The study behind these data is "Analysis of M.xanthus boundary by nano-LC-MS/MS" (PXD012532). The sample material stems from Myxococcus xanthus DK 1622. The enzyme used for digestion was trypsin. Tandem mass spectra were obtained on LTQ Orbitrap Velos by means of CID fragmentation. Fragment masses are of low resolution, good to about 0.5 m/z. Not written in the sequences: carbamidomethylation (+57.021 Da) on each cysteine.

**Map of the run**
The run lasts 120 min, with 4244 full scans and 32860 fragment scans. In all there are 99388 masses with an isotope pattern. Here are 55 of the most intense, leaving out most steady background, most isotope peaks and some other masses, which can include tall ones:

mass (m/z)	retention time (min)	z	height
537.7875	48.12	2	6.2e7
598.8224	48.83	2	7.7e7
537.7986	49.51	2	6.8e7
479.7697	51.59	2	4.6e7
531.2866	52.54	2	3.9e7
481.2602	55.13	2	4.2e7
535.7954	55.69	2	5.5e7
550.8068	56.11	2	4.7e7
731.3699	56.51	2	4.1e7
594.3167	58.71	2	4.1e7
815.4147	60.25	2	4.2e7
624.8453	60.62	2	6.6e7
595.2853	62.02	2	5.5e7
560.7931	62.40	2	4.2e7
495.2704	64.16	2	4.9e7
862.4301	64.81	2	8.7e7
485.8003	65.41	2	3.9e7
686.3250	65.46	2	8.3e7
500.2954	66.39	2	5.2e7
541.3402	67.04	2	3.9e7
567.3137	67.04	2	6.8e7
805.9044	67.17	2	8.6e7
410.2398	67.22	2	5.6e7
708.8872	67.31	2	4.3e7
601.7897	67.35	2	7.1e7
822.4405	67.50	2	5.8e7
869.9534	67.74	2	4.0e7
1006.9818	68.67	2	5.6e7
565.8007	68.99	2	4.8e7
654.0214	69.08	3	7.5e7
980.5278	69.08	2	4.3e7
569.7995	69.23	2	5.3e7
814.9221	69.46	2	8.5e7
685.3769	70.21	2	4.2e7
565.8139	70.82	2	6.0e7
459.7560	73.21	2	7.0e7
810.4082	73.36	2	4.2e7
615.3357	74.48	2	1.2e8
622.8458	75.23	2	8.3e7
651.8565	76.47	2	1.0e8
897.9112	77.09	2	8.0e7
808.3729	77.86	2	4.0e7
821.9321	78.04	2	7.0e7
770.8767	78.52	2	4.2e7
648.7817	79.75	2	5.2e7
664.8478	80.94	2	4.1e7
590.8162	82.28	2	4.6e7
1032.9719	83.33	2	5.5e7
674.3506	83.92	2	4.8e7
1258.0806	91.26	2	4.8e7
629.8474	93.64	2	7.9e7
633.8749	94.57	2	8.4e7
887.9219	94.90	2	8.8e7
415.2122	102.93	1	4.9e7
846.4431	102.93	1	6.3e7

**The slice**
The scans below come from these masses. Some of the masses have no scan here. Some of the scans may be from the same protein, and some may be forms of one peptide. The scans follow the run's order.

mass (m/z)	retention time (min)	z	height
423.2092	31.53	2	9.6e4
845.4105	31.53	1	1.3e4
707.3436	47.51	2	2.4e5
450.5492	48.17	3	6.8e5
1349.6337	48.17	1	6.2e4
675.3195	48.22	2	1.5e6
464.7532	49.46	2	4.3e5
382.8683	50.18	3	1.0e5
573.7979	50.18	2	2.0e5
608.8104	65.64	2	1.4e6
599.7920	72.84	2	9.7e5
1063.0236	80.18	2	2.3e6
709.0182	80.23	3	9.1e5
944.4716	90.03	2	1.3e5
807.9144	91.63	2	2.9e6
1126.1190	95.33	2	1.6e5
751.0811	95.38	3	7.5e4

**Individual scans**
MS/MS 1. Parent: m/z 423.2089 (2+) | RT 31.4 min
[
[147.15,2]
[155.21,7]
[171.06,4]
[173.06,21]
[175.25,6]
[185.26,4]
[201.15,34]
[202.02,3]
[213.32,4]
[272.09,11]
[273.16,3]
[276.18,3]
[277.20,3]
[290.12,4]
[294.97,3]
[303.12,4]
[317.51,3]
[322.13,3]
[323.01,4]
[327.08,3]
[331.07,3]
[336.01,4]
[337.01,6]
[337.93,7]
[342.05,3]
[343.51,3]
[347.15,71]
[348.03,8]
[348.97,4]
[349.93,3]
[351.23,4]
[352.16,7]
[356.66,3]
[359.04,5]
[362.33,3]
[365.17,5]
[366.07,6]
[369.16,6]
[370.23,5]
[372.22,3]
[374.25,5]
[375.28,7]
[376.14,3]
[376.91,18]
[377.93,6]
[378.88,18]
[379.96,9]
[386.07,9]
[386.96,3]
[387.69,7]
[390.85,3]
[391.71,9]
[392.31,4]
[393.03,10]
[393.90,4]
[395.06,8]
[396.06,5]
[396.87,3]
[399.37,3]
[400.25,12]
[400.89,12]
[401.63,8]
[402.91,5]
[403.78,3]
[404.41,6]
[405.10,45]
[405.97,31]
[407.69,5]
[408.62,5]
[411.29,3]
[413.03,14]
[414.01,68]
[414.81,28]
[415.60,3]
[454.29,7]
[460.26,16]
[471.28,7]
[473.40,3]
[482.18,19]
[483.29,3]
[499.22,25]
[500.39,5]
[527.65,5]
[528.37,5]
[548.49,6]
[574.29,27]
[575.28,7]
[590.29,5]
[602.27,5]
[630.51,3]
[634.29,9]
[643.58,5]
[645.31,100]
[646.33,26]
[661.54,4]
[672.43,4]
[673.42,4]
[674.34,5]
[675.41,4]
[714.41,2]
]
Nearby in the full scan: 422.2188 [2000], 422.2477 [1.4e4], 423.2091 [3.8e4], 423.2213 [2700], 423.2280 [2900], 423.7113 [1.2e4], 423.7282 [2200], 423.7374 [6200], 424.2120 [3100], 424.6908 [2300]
Matched peaks: 290.12 y2; 347.15 y3; 460.26 y4; 574.29 y5; 645.31 y6; 201.15 b2; 272.09 b3; 386.07 b4; 499.22 b5; 369.16 b4-NH3; 482.18 b5-NH3; 173.06 a2; 414.01 p-H2O++; 386.96 b4 isotope; 483.29 b5-NH3 isotope; 500.39 b5 isotope; 575.28 y5 isotope; 646.33 y6 isotope
Best candidate: AEANIGDR
ID confidence: 0.99
Close rivals: nothing close

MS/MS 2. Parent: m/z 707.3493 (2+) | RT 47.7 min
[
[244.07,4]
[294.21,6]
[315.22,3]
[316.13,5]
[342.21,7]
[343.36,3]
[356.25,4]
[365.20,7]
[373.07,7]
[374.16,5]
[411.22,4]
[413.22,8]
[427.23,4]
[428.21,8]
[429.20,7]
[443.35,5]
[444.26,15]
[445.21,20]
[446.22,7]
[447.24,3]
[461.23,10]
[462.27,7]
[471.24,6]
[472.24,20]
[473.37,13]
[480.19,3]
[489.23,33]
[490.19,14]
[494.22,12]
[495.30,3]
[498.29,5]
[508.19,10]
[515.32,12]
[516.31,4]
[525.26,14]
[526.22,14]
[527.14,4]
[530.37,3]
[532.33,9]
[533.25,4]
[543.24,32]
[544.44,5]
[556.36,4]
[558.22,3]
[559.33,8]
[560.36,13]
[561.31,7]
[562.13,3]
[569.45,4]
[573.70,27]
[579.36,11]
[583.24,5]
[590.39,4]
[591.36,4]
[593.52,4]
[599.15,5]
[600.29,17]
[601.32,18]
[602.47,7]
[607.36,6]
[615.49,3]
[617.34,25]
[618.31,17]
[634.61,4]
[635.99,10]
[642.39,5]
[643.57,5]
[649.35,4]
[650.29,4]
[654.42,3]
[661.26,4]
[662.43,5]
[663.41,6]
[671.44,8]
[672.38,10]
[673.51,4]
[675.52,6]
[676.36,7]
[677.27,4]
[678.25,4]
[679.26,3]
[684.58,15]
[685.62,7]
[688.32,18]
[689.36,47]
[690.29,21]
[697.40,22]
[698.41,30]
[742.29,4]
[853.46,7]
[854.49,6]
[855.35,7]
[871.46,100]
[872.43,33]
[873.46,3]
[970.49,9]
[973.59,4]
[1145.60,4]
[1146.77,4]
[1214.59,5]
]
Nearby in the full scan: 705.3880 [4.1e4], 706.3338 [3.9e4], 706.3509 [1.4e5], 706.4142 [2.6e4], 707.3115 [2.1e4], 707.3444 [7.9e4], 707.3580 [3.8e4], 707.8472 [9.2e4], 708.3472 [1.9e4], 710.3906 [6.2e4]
Matched peaks: 559.33 y5; 871.46 y8; 970.49 y9; 316.13 b3; 444.26 b4; 543.24 b5; 855.35 b8; 445.21 y4-NH3; 642.39 y6-H2O; 853.46 y8-H2O; 427.23 b4-NH3; 525.26 b5-H2O; 515.32 a5; 698.41 p-H2O++; 446.22 y4-NH3 isotope; 872.43 y8 isotope
Best candidate: SLDQVPNTPDAEK
ID confidence: 0.99
Close rivals: nothing close

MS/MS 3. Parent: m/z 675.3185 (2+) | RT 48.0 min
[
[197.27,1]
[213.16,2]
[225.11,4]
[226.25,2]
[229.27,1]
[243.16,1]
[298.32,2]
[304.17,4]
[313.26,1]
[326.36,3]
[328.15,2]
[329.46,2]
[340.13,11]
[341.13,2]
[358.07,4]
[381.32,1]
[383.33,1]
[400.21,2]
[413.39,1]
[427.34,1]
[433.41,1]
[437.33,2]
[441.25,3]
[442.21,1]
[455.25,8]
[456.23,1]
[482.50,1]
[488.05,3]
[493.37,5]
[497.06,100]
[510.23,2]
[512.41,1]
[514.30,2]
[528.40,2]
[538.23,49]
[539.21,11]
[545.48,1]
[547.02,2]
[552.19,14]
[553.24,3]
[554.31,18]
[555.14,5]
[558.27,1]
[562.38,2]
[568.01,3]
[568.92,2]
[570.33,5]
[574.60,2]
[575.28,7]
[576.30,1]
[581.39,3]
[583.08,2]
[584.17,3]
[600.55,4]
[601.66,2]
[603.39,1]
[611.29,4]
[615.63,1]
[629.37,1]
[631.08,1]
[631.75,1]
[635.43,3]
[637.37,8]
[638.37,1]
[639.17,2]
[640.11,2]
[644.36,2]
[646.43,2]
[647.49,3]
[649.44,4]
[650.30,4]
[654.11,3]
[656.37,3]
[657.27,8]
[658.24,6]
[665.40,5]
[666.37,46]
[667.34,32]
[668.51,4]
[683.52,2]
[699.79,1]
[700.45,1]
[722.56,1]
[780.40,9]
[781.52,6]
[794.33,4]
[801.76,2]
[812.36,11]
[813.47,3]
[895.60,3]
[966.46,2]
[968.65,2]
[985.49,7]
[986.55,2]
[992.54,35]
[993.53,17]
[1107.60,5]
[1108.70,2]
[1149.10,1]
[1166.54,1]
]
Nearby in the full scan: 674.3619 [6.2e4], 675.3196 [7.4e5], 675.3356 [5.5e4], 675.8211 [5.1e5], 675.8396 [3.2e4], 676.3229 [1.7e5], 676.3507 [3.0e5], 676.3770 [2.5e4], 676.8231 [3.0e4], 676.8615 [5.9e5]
Matched peaks: 304.17 y2; 441.25 y3; 538.23 y4; 667.34 y5; 780.40 y6; 895.60 y7; 992.54 y8; 497.06 y8++; 1107.60 y9; 554.31 y9++; 358.07 b3; 455.25 b4; 570.33 b5; 812.36 b7; 225.11 b2-H2O; 340.13 b3-H2O; 437.33 b4-H2O; 552.19 b5-H2O; 665.40 b6-H2O; 794.33 b7-H2O; 666.37 p-H2O++; 456.23 b4 isotope; 539.21 y4 isotope; 553.24 b5-H2O isotope; 668.51 y5 isotope; 813.47 b7 isotope; 993.53 y8 isotope; 1108.70 y9 isotope
Best candidate: ELDPDIEPHER
ID confidence: 0.99
Close rivals: nothing close

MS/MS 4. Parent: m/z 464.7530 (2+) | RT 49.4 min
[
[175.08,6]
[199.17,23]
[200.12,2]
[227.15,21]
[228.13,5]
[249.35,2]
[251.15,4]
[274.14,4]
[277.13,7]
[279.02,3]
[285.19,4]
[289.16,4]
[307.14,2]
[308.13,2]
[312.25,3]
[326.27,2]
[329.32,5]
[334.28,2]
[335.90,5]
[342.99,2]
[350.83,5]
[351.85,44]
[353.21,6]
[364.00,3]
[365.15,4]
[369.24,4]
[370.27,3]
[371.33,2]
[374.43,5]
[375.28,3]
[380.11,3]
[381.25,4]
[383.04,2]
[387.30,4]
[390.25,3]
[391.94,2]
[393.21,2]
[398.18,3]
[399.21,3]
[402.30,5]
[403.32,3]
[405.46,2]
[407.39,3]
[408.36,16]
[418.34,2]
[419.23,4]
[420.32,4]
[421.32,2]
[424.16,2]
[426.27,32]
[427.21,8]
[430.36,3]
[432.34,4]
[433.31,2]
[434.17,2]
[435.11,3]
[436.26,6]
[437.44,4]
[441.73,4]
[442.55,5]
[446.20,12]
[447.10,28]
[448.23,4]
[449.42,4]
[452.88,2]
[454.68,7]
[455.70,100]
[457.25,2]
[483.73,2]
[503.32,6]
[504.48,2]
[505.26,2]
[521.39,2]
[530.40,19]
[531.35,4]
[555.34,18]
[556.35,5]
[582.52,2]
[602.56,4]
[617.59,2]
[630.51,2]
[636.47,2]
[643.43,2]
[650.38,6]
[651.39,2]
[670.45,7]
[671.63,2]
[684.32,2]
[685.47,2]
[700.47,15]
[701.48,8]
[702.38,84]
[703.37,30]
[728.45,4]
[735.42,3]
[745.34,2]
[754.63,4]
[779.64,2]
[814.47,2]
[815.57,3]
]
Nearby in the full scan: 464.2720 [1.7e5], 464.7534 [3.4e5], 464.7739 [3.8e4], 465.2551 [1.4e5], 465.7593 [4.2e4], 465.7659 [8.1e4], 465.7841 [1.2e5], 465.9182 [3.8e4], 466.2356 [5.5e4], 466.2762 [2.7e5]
Matched peaks: 175.08 y1; 312.25 y2; 369.24 y3; 426.27 y4; 555.34 y5; 702.38 y6; 351.85 y6++; 408.36 y7++; 227.15 b2; 503.32 b4; 684.32 y6-H2O; 199.17 a2; 455.70 p-H2O++; 427.21 y4 isotope; 504.48 b4 isotope; 556.35 y5 isotope; 703.37 y6 isotope
Best candidate: LLFEGGHR
ID confidence: 0.99
Close rivals: nothing close

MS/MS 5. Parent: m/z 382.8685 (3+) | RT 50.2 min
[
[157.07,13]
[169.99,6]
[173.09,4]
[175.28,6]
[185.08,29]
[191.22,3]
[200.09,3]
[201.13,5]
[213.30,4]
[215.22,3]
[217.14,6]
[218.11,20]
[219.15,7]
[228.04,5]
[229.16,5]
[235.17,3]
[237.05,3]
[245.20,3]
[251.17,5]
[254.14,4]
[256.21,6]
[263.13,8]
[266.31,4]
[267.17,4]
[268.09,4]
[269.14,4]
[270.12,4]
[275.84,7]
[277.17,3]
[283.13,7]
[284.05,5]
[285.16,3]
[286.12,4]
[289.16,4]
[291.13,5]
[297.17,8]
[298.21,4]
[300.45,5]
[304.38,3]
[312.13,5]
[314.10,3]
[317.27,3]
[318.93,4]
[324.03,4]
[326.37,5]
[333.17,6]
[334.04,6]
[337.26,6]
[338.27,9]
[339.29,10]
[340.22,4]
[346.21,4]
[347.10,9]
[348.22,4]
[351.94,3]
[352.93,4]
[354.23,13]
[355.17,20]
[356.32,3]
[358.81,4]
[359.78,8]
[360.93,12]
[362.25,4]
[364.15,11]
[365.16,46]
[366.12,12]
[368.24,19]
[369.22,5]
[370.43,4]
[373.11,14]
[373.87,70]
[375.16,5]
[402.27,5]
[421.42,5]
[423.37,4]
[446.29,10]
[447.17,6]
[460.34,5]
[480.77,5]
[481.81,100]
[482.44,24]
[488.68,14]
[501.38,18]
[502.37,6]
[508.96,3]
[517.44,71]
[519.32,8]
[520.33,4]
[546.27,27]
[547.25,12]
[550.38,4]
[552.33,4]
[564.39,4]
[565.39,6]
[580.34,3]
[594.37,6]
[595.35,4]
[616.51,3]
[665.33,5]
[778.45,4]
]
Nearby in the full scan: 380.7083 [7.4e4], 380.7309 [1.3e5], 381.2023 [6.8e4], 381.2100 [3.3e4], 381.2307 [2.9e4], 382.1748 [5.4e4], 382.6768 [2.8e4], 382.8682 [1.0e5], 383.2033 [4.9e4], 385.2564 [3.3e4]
Matched peaks: 364.15 y3; 665.33 y6; 446.29 y8++; 481.81 y9++; 517.44 y10++; 185.08 b2; 256.21 b3; 482.44 b5; 157.07 a2
Best candidate: IAALLDEGHAH
ID confidence: 0.99
Close rivals: nothing close

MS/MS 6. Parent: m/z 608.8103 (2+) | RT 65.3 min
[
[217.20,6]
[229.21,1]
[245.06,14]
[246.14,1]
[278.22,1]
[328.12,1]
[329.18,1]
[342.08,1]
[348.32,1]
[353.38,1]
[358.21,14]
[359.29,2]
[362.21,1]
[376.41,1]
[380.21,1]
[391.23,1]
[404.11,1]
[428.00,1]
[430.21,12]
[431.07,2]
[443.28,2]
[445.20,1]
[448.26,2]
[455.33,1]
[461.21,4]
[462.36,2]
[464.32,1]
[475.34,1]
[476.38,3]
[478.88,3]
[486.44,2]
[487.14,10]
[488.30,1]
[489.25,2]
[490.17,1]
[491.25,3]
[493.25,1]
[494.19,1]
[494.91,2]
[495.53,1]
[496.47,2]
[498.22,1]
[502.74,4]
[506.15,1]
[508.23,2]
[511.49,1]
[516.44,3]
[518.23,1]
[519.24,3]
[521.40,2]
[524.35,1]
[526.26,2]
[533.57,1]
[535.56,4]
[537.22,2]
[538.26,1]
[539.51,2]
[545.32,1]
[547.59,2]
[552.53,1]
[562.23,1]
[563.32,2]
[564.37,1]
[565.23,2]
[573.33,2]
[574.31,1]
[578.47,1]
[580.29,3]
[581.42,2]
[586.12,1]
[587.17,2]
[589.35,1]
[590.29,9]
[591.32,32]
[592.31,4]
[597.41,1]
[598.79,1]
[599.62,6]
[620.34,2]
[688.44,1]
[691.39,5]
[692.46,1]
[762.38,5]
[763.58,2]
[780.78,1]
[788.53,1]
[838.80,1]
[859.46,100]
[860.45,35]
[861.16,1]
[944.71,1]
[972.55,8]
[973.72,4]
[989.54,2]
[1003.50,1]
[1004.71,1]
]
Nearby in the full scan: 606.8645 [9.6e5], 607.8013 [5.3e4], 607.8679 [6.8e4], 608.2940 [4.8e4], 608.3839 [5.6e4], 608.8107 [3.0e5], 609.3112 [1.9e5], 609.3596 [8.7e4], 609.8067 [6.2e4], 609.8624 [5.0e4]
Matched peaks: 491.25 y4; 620.34 y5; 691.39 y6; 762.38 y7; 859.46 y8; 430.21 y8++; 972.55 y9; 487.14 y9++; 245.06 b2; 358.21 b3; 580.29 b6-NH3; 217.20 a2; 359.29 b3 isotope; 692.46 y6 isotope; 860.45 y8 isotope; 973.72 y9 isotope
Best candidate: FPIPAAEMNAR
ID confidence: 0.99
Close rivals: nothing close

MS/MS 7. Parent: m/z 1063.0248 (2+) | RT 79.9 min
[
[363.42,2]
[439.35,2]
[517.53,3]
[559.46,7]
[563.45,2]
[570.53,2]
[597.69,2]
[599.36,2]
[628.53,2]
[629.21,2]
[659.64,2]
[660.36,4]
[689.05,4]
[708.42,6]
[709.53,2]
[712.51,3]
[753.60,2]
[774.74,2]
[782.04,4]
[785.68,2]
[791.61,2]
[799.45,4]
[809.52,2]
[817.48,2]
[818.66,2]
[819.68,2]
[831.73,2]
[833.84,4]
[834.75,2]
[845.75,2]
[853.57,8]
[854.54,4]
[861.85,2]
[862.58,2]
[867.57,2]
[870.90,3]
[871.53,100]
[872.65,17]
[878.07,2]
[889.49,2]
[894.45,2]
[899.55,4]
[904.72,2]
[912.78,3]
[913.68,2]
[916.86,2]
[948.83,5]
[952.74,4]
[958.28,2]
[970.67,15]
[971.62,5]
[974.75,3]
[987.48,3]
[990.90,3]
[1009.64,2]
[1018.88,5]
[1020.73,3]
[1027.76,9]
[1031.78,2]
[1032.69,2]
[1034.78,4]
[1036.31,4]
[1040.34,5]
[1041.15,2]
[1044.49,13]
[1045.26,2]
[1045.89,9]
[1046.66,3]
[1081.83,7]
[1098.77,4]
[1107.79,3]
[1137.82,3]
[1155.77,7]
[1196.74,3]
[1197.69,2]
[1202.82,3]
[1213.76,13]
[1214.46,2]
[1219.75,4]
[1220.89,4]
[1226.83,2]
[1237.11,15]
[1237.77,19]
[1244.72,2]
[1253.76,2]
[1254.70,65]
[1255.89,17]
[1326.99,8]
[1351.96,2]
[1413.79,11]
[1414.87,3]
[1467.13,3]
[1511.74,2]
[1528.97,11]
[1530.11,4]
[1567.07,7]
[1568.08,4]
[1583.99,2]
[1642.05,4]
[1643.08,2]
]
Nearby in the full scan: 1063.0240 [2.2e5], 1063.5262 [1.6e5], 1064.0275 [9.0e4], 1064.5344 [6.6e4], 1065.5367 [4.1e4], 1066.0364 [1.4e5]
Against scan 2, this peptide measures about 711.35 Da heavier. Recurring here: that scan's y5, y8 and y9. Shifted by that mass: that scan's b3 to 1027.76 (b10 here), b4 to 1155.77 (b11 here), b5 to 1254.70 (b12 here), b8 to 1567.07 (b15 here).
Matched peaks: 559.46 y5; 660.36 y6; 774.74 y7; 871.53 y8; 970.67 y9; 1098.77 y10; 1213.76 y11; 1326.99 y12; 1413.79 y13; 1528.97 y14; 1642.05 y15; 597.69 b6; 712.51 b7; 799.45 b8; 912.78 b9; 1027.76 b10; 1155.77 b11; 1254.70 b12; 1351.96 b13; 1567.07 b15; 853.57 y8-H2O; 952.74 y9-H2O; 1196.74 y11-NH3; 1137.82 b11-H2O; 1237.77 b12-NH3; 1226.83 a12; 872.65 y8 isotope; 971.62 y9 isotope; 1197.69 y11-NH3 isotope; 1255.89 b12 isotope; 1414.87 y13 isotope; 1530.11 y14 isotope; 1568.08 b15 isotope; 1643.08 y15 isotope
Best candidate: NANALLDSLDQVPNTPDAEK
ID confidence: 0.99
Close rivals: nothing close

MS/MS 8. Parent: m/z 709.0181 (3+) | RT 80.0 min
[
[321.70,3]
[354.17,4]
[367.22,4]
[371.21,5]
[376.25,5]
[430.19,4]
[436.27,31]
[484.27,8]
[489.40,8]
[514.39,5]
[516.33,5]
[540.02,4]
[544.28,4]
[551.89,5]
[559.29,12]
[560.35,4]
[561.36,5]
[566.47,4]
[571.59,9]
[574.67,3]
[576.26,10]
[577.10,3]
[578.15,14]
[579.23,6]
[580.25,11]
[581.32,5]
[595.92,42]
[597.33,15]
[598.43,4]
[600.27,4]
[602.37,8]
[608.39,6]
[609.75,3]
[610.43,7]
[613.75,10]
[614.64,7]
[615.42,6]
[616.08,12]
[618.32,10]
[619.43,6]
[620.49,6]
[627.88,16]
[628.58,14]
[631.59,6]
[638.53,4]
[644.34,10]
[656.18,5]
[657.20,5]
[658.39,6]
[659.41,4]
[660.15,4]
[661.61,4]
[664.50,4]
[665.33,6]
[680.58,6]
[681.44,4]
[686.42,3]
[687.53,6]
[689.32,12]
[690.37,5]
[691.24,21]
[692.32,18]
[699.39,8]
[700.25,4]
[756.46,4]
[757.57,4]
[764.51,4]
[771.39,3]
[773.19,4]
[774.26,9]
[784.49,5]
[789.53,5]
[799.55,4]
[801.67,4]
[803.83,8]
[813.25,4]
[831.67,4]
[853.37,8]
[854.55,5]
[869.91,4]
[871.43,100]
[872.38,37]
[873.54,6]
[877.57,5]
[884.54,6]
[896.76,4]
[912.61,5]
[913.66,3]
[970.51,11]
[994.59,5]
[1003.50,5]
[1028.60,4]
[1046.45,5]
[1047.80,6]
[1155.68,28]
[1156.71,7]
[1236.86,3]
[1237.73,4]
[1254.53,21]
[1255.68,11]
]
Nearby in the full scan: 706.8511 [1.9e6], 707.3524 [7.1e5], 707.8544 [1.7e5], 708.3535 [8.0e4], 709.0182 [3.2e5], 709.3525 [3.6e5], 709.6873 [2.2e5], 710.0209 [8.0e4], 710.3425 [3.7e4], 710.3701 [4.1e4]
Same neutral mass as scan 7, in a different charge state and at about the same time. The peaks in common include scan 7's b6, b11, b12, y5, y7, y8 and y9.
Matched peaks: 559.29 y5; 774.26 y7; 871.43 y8; 436.27 y8++; 970.51 y9; 371.21 b4; 484.27 b5; 597.33 b6; 1155.68 b11; 578.15 b11++; 1254.53 b12; 627.88 b12++; 853.37 y8-H2O; 354.17 b4-NH3; 580.25 b6-NH3; 560.35 y5 isotope; 581.32 b6-NH3 isotope; 598.43 b6 isotope; 854.55 y8-H2O isotope; 872.38 y8 isotope; 1156.71 b11 isotope; 1255.68 b12 isotope
Best candidate: NANALLDSLDQVPNTPDAEK
ID confidence: 0.99
Close rivals: nothing close

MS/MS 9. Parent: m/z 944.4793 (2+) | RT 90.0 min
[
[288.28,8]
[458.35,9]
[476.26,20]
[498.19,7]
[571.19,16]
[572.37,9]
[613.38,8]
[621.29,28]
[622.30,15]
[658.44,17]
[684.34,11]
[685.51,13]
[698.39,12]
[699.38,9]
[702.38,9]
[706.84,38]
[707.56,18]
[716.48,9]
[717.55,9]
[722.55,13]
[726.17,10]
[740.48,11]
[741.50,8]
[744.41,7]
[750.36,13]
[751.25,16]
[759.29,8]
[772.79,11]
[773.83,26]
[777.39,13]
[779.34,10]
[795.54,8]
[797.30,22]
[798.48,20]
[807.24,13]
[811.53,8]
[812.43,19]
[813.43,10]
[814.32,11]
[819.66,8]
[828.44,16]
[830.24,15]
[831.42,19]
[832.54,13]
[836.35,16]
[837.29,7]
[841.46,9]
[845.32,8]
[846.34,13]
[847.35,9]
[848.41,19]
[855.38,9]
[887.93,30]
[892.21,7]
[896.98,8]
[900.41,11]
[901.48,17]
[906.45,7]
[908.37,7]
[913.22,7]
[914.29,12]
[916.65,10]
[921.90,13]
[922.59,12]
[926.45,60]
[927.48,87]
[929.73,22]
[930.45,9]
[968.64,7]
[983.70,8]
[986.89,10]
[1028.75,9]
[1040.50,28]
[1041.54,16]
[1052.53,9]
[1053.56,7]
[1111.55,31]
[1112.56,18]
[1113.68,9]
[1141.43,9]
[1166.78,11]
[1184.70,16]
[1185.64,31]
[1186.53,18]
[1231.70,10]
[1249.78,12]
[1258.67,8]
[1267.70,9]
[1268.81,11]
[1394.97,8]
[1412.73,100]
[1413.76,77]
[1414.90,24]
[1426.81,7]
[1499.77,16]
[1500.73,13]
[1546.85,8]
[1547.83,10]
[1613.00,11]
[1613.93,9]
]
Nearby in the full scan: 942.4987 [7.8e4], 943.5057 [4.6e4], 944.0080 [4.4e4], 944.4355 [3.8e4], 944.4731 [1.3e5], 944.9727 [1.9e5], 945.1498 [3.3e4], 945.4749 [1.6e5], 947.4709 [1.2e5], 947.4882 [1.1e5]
Matched peaks: 621.29 y5; 836.35 y7; 1040.50 y9; 1111.55 y10; 1258.67 y11; 658.44 y12++; 1412.73 y13; 706.84 y13++; 1499.77 y14; 750.36 y14++; 476.26 b4; 777.39 b7; 848.41 b8; 1052.53 b10; 1267.70 b12; 613.38 b6-NH3; 759.29 b7-H2O; 831.42 b8-NH3; 622.30 y5 isotope; 832.54 b8-NH3 isotope; 837.29 y7 isotope; 1041.54 y9 isotope; 1053.56 b10 isotope; 1112.56 y10 isotope; 1413.76 y13 isotope; 1500.73 y14 isotope
Best candidate: FQLSPGFAGFNTPTTFR
ID confidence: 0.99
Close rivals: nothing close

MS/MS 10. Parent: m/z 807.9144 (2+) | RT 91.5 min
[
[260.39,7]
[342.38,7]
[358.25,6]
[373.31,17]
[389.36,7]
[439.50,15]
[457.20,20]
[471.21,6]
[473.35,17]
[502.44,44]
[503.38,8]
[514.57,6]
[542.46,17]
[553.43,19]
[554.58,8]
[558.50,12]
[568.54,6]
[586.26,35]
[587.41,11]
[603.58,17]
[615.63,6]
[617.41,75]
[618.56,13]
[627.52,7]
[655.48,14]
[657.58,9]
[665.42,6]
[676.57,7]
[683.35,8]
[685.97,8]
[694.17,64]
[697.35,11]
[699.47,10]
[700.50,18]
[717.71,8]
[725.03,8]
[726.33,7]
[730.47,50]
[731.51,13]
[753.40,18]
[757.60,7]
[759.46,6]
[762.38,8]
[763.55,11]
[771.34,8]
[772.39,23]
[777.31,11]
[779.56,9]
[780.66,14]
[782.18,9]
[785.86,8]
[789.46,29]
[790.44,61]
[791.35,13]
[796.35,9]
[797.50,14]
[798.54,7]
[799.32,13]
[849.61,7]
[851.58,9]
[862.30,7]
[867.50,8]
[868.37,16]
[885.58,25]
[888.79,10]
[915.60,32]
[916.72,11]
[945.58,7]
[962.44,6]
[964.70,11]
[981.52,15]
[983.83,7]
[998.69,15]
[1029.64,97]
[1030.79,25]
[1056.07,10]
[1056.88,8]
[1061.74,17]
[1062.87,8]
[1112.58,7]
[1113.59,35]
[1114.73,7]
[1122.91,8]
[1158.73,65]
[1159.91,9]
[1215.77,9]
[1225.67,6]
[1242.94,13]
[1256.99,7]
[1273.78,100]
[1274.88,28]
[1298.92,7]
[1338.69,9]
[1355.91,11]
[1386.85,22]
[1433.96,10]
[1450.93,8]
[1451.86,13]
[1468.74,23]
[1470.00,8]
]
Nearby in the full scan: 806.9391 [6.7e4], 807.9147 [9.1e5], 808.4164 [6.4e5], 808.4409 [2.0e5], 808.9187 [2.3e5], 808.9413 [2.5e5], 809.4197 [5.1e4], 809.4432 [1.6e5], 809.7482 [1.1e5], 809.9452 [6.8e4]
Matched peaks: 260.39 y2; 373.31 y3; 502.44 y4; 617.41 y5; 730.47 y6; 915.60 y8; 1029.64 y9; 1158.73 y10; 1273.78 y11; 1386.85 y12; 694.17 y12++; 342.38 b3; 457.20 b4; 586.26 b5; 700.50 b6; 885.58 b8; 998.69 b9; 1113.59 b10; 1355.91 b12; 1468.74 b13; 683.35 b6-NH3; 796.35 b7-H2O; 797.50 b7-NH3; 867.50 b8-H2O; 868.37 b8-NH3; 981.52 b9-NH3; 1225.67 b11-NH3; 1338.69 b12-NH3; 1450.93 b13-H2O; 1451.86 b13-NH3; 558.50 a5; 799.32 p-H2O++; 503.38 y4 isotope; 587.41 b5 isotope; 618.56 y5 isotope; 731.51 y6 isotope; 798.54 b7-NH3 isotope; 916.72 y8 isotope; 1030.79 y9 isotope; 1114.73 b10 isotope; 1159.91 y10 isotope; 1274.88 y11 isotope
Best candidate: LDIDENNALDELLK
ID confidence: 0.99
Close rivals: nothing close

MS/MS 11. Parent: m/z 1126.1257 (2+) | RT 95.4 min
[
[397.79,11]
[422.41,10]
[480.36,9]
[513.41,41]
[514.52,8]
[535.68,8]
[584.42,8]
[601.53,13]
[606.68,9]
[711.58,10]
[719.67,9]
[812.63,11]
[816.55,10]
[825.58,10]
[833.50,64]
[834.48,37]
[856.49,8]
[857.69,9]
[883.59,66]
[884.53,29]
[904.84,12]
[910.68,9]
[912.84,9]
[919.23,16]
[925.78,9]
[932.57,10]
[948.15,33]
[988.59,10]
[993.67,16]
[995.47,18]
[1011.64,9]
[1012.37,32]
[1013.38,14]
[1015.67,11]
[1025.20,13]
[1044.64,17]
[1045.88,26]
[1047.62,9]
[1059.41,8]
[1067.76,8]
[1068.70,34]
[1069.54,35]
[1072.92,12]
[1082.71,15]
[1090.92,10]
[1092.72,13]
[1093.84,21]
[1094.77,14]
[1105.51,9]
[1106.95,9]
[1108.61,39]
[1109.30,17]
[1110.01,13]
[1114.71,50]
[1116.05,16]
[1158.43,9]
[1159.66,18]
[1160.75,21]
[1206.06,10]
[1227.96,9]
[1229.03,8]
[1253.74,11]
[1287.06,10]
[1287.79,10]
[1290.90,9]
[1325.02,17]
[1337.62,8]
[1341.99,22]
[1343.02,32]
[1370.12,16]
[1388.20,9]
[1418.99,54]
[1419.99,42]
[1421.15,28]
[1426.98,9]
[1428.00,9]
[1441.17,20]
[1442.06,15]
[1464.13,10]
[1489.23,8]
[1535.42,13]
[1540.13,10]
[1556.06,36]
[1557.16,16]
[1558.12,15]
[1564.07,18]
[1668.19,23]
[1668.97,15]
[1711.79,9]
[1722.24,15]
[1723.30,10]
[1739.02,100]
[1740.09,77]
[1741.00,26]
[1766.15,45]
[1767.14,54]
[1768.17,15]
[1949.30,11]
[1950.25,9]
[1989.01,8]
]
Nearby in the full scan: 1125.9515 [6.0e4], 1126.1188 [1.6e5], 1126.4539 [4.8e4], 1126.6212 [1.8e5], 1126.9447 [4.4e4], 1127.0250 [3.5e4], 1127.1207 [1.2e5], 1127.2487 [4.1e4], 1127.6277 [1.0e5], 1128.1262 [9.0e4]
Matched peaks: 513.41 y5; 584.42 y6; 825.58 y8; 1092.72 y11; 1418.99 y14; 1556.06 y15; 1766.15 y17; 883.59 y17++; 919.23 y18++; 1012.37 y20++; 1068.70 y21++; 833.50 b8; 932.57 b9; 1159.66 b11; 1426.98 b14; 1739.02 b17; 1949.30 b19; 514.52 y5 isotope; 834.48 b8 isotope; 1419.99 y14 isotope; 1428.00 b14 isotope; 1557.16 y15 isotope; 1740.09 b17 isotope; 1767.14 y17 isotope; 1950.25 b19 isotope
Best candidate: DIEGAPIDVNLPIGQLAPIVGK and a sodium ion in place of a proton (+21.982 Da), position not fixed by the fragments
ID confidence: 0.90
Close rivals: nothing close

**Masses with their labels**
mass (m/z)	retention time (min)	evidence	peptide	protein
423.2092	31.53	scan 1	AEANIGDR	Lipoprotein (Q1D364)
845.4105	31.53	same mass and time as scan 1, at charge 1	AEANIGDR	Lipoprotein (Q1D364)
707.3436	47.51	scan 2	SLDQVPNTPDAEK	Lipoprotein (Q1D364)
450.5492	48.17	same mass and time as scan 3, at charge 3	ELDPDIEPHER	Lipoprotein (Q1D364)
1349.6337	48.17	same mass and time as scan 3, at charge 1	ELDPDIEPHER	Lipoprotein (Q1D364)
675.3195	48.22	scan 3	ELDPDIEPHER	Lipoprotein (Q1D364)
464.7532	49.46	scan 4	LLFEGGHR	Lipoprotein (Q1D364)
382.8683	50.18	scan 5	IAALLDEGHAH	Lipoprotein (Q1D364)
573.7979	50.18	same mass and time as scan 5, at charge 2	IAALLDEGHAH	Lipoprotein (Q1D364)
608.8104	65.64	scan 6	FPIPAAEMNAR	Lipoprotein (Q1D364)
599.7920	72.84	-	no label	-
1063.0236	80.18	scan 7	NANALLDSLDQVPNTPDAEK	Lipoprotein (Q1D364)
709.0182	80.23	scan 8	NANALLDSLDQVPNTPDAEK	Lipoprotein (Q1D364)
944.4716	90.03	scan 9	FQLSPGFAGFNTPTTFR	Lipoprotein (Q1D364)
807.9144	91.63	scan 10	LDIDENNALDELLK	Lipoprotein (Q1D364)
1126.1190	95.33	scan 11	DIEGAPIDVNLPIGQLAPIVGK + a sodium ion in place of a proton (+21.982 Da) (site open)	Lipoprotein (Q1D364)
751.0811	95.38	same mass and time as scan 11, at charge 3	DIEGAPIDVNLPIGQLAPIVGK plus a sodium ion in place of a proton (+21.982 Da), site not determined	Lipoprotein (Q1D364)

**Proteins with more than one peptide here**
- Scans 1, 2, 3, 4, 5, 6, 7, 8, 9, 10 and 11: 10 peptides of Lipoprotein (MXAN_4747, Q1D364). These scans cover residues 119-138, 161-182, 189-199, 209-225, 353-360, 383-396, 402-409 and 425-446 of its 447 residues.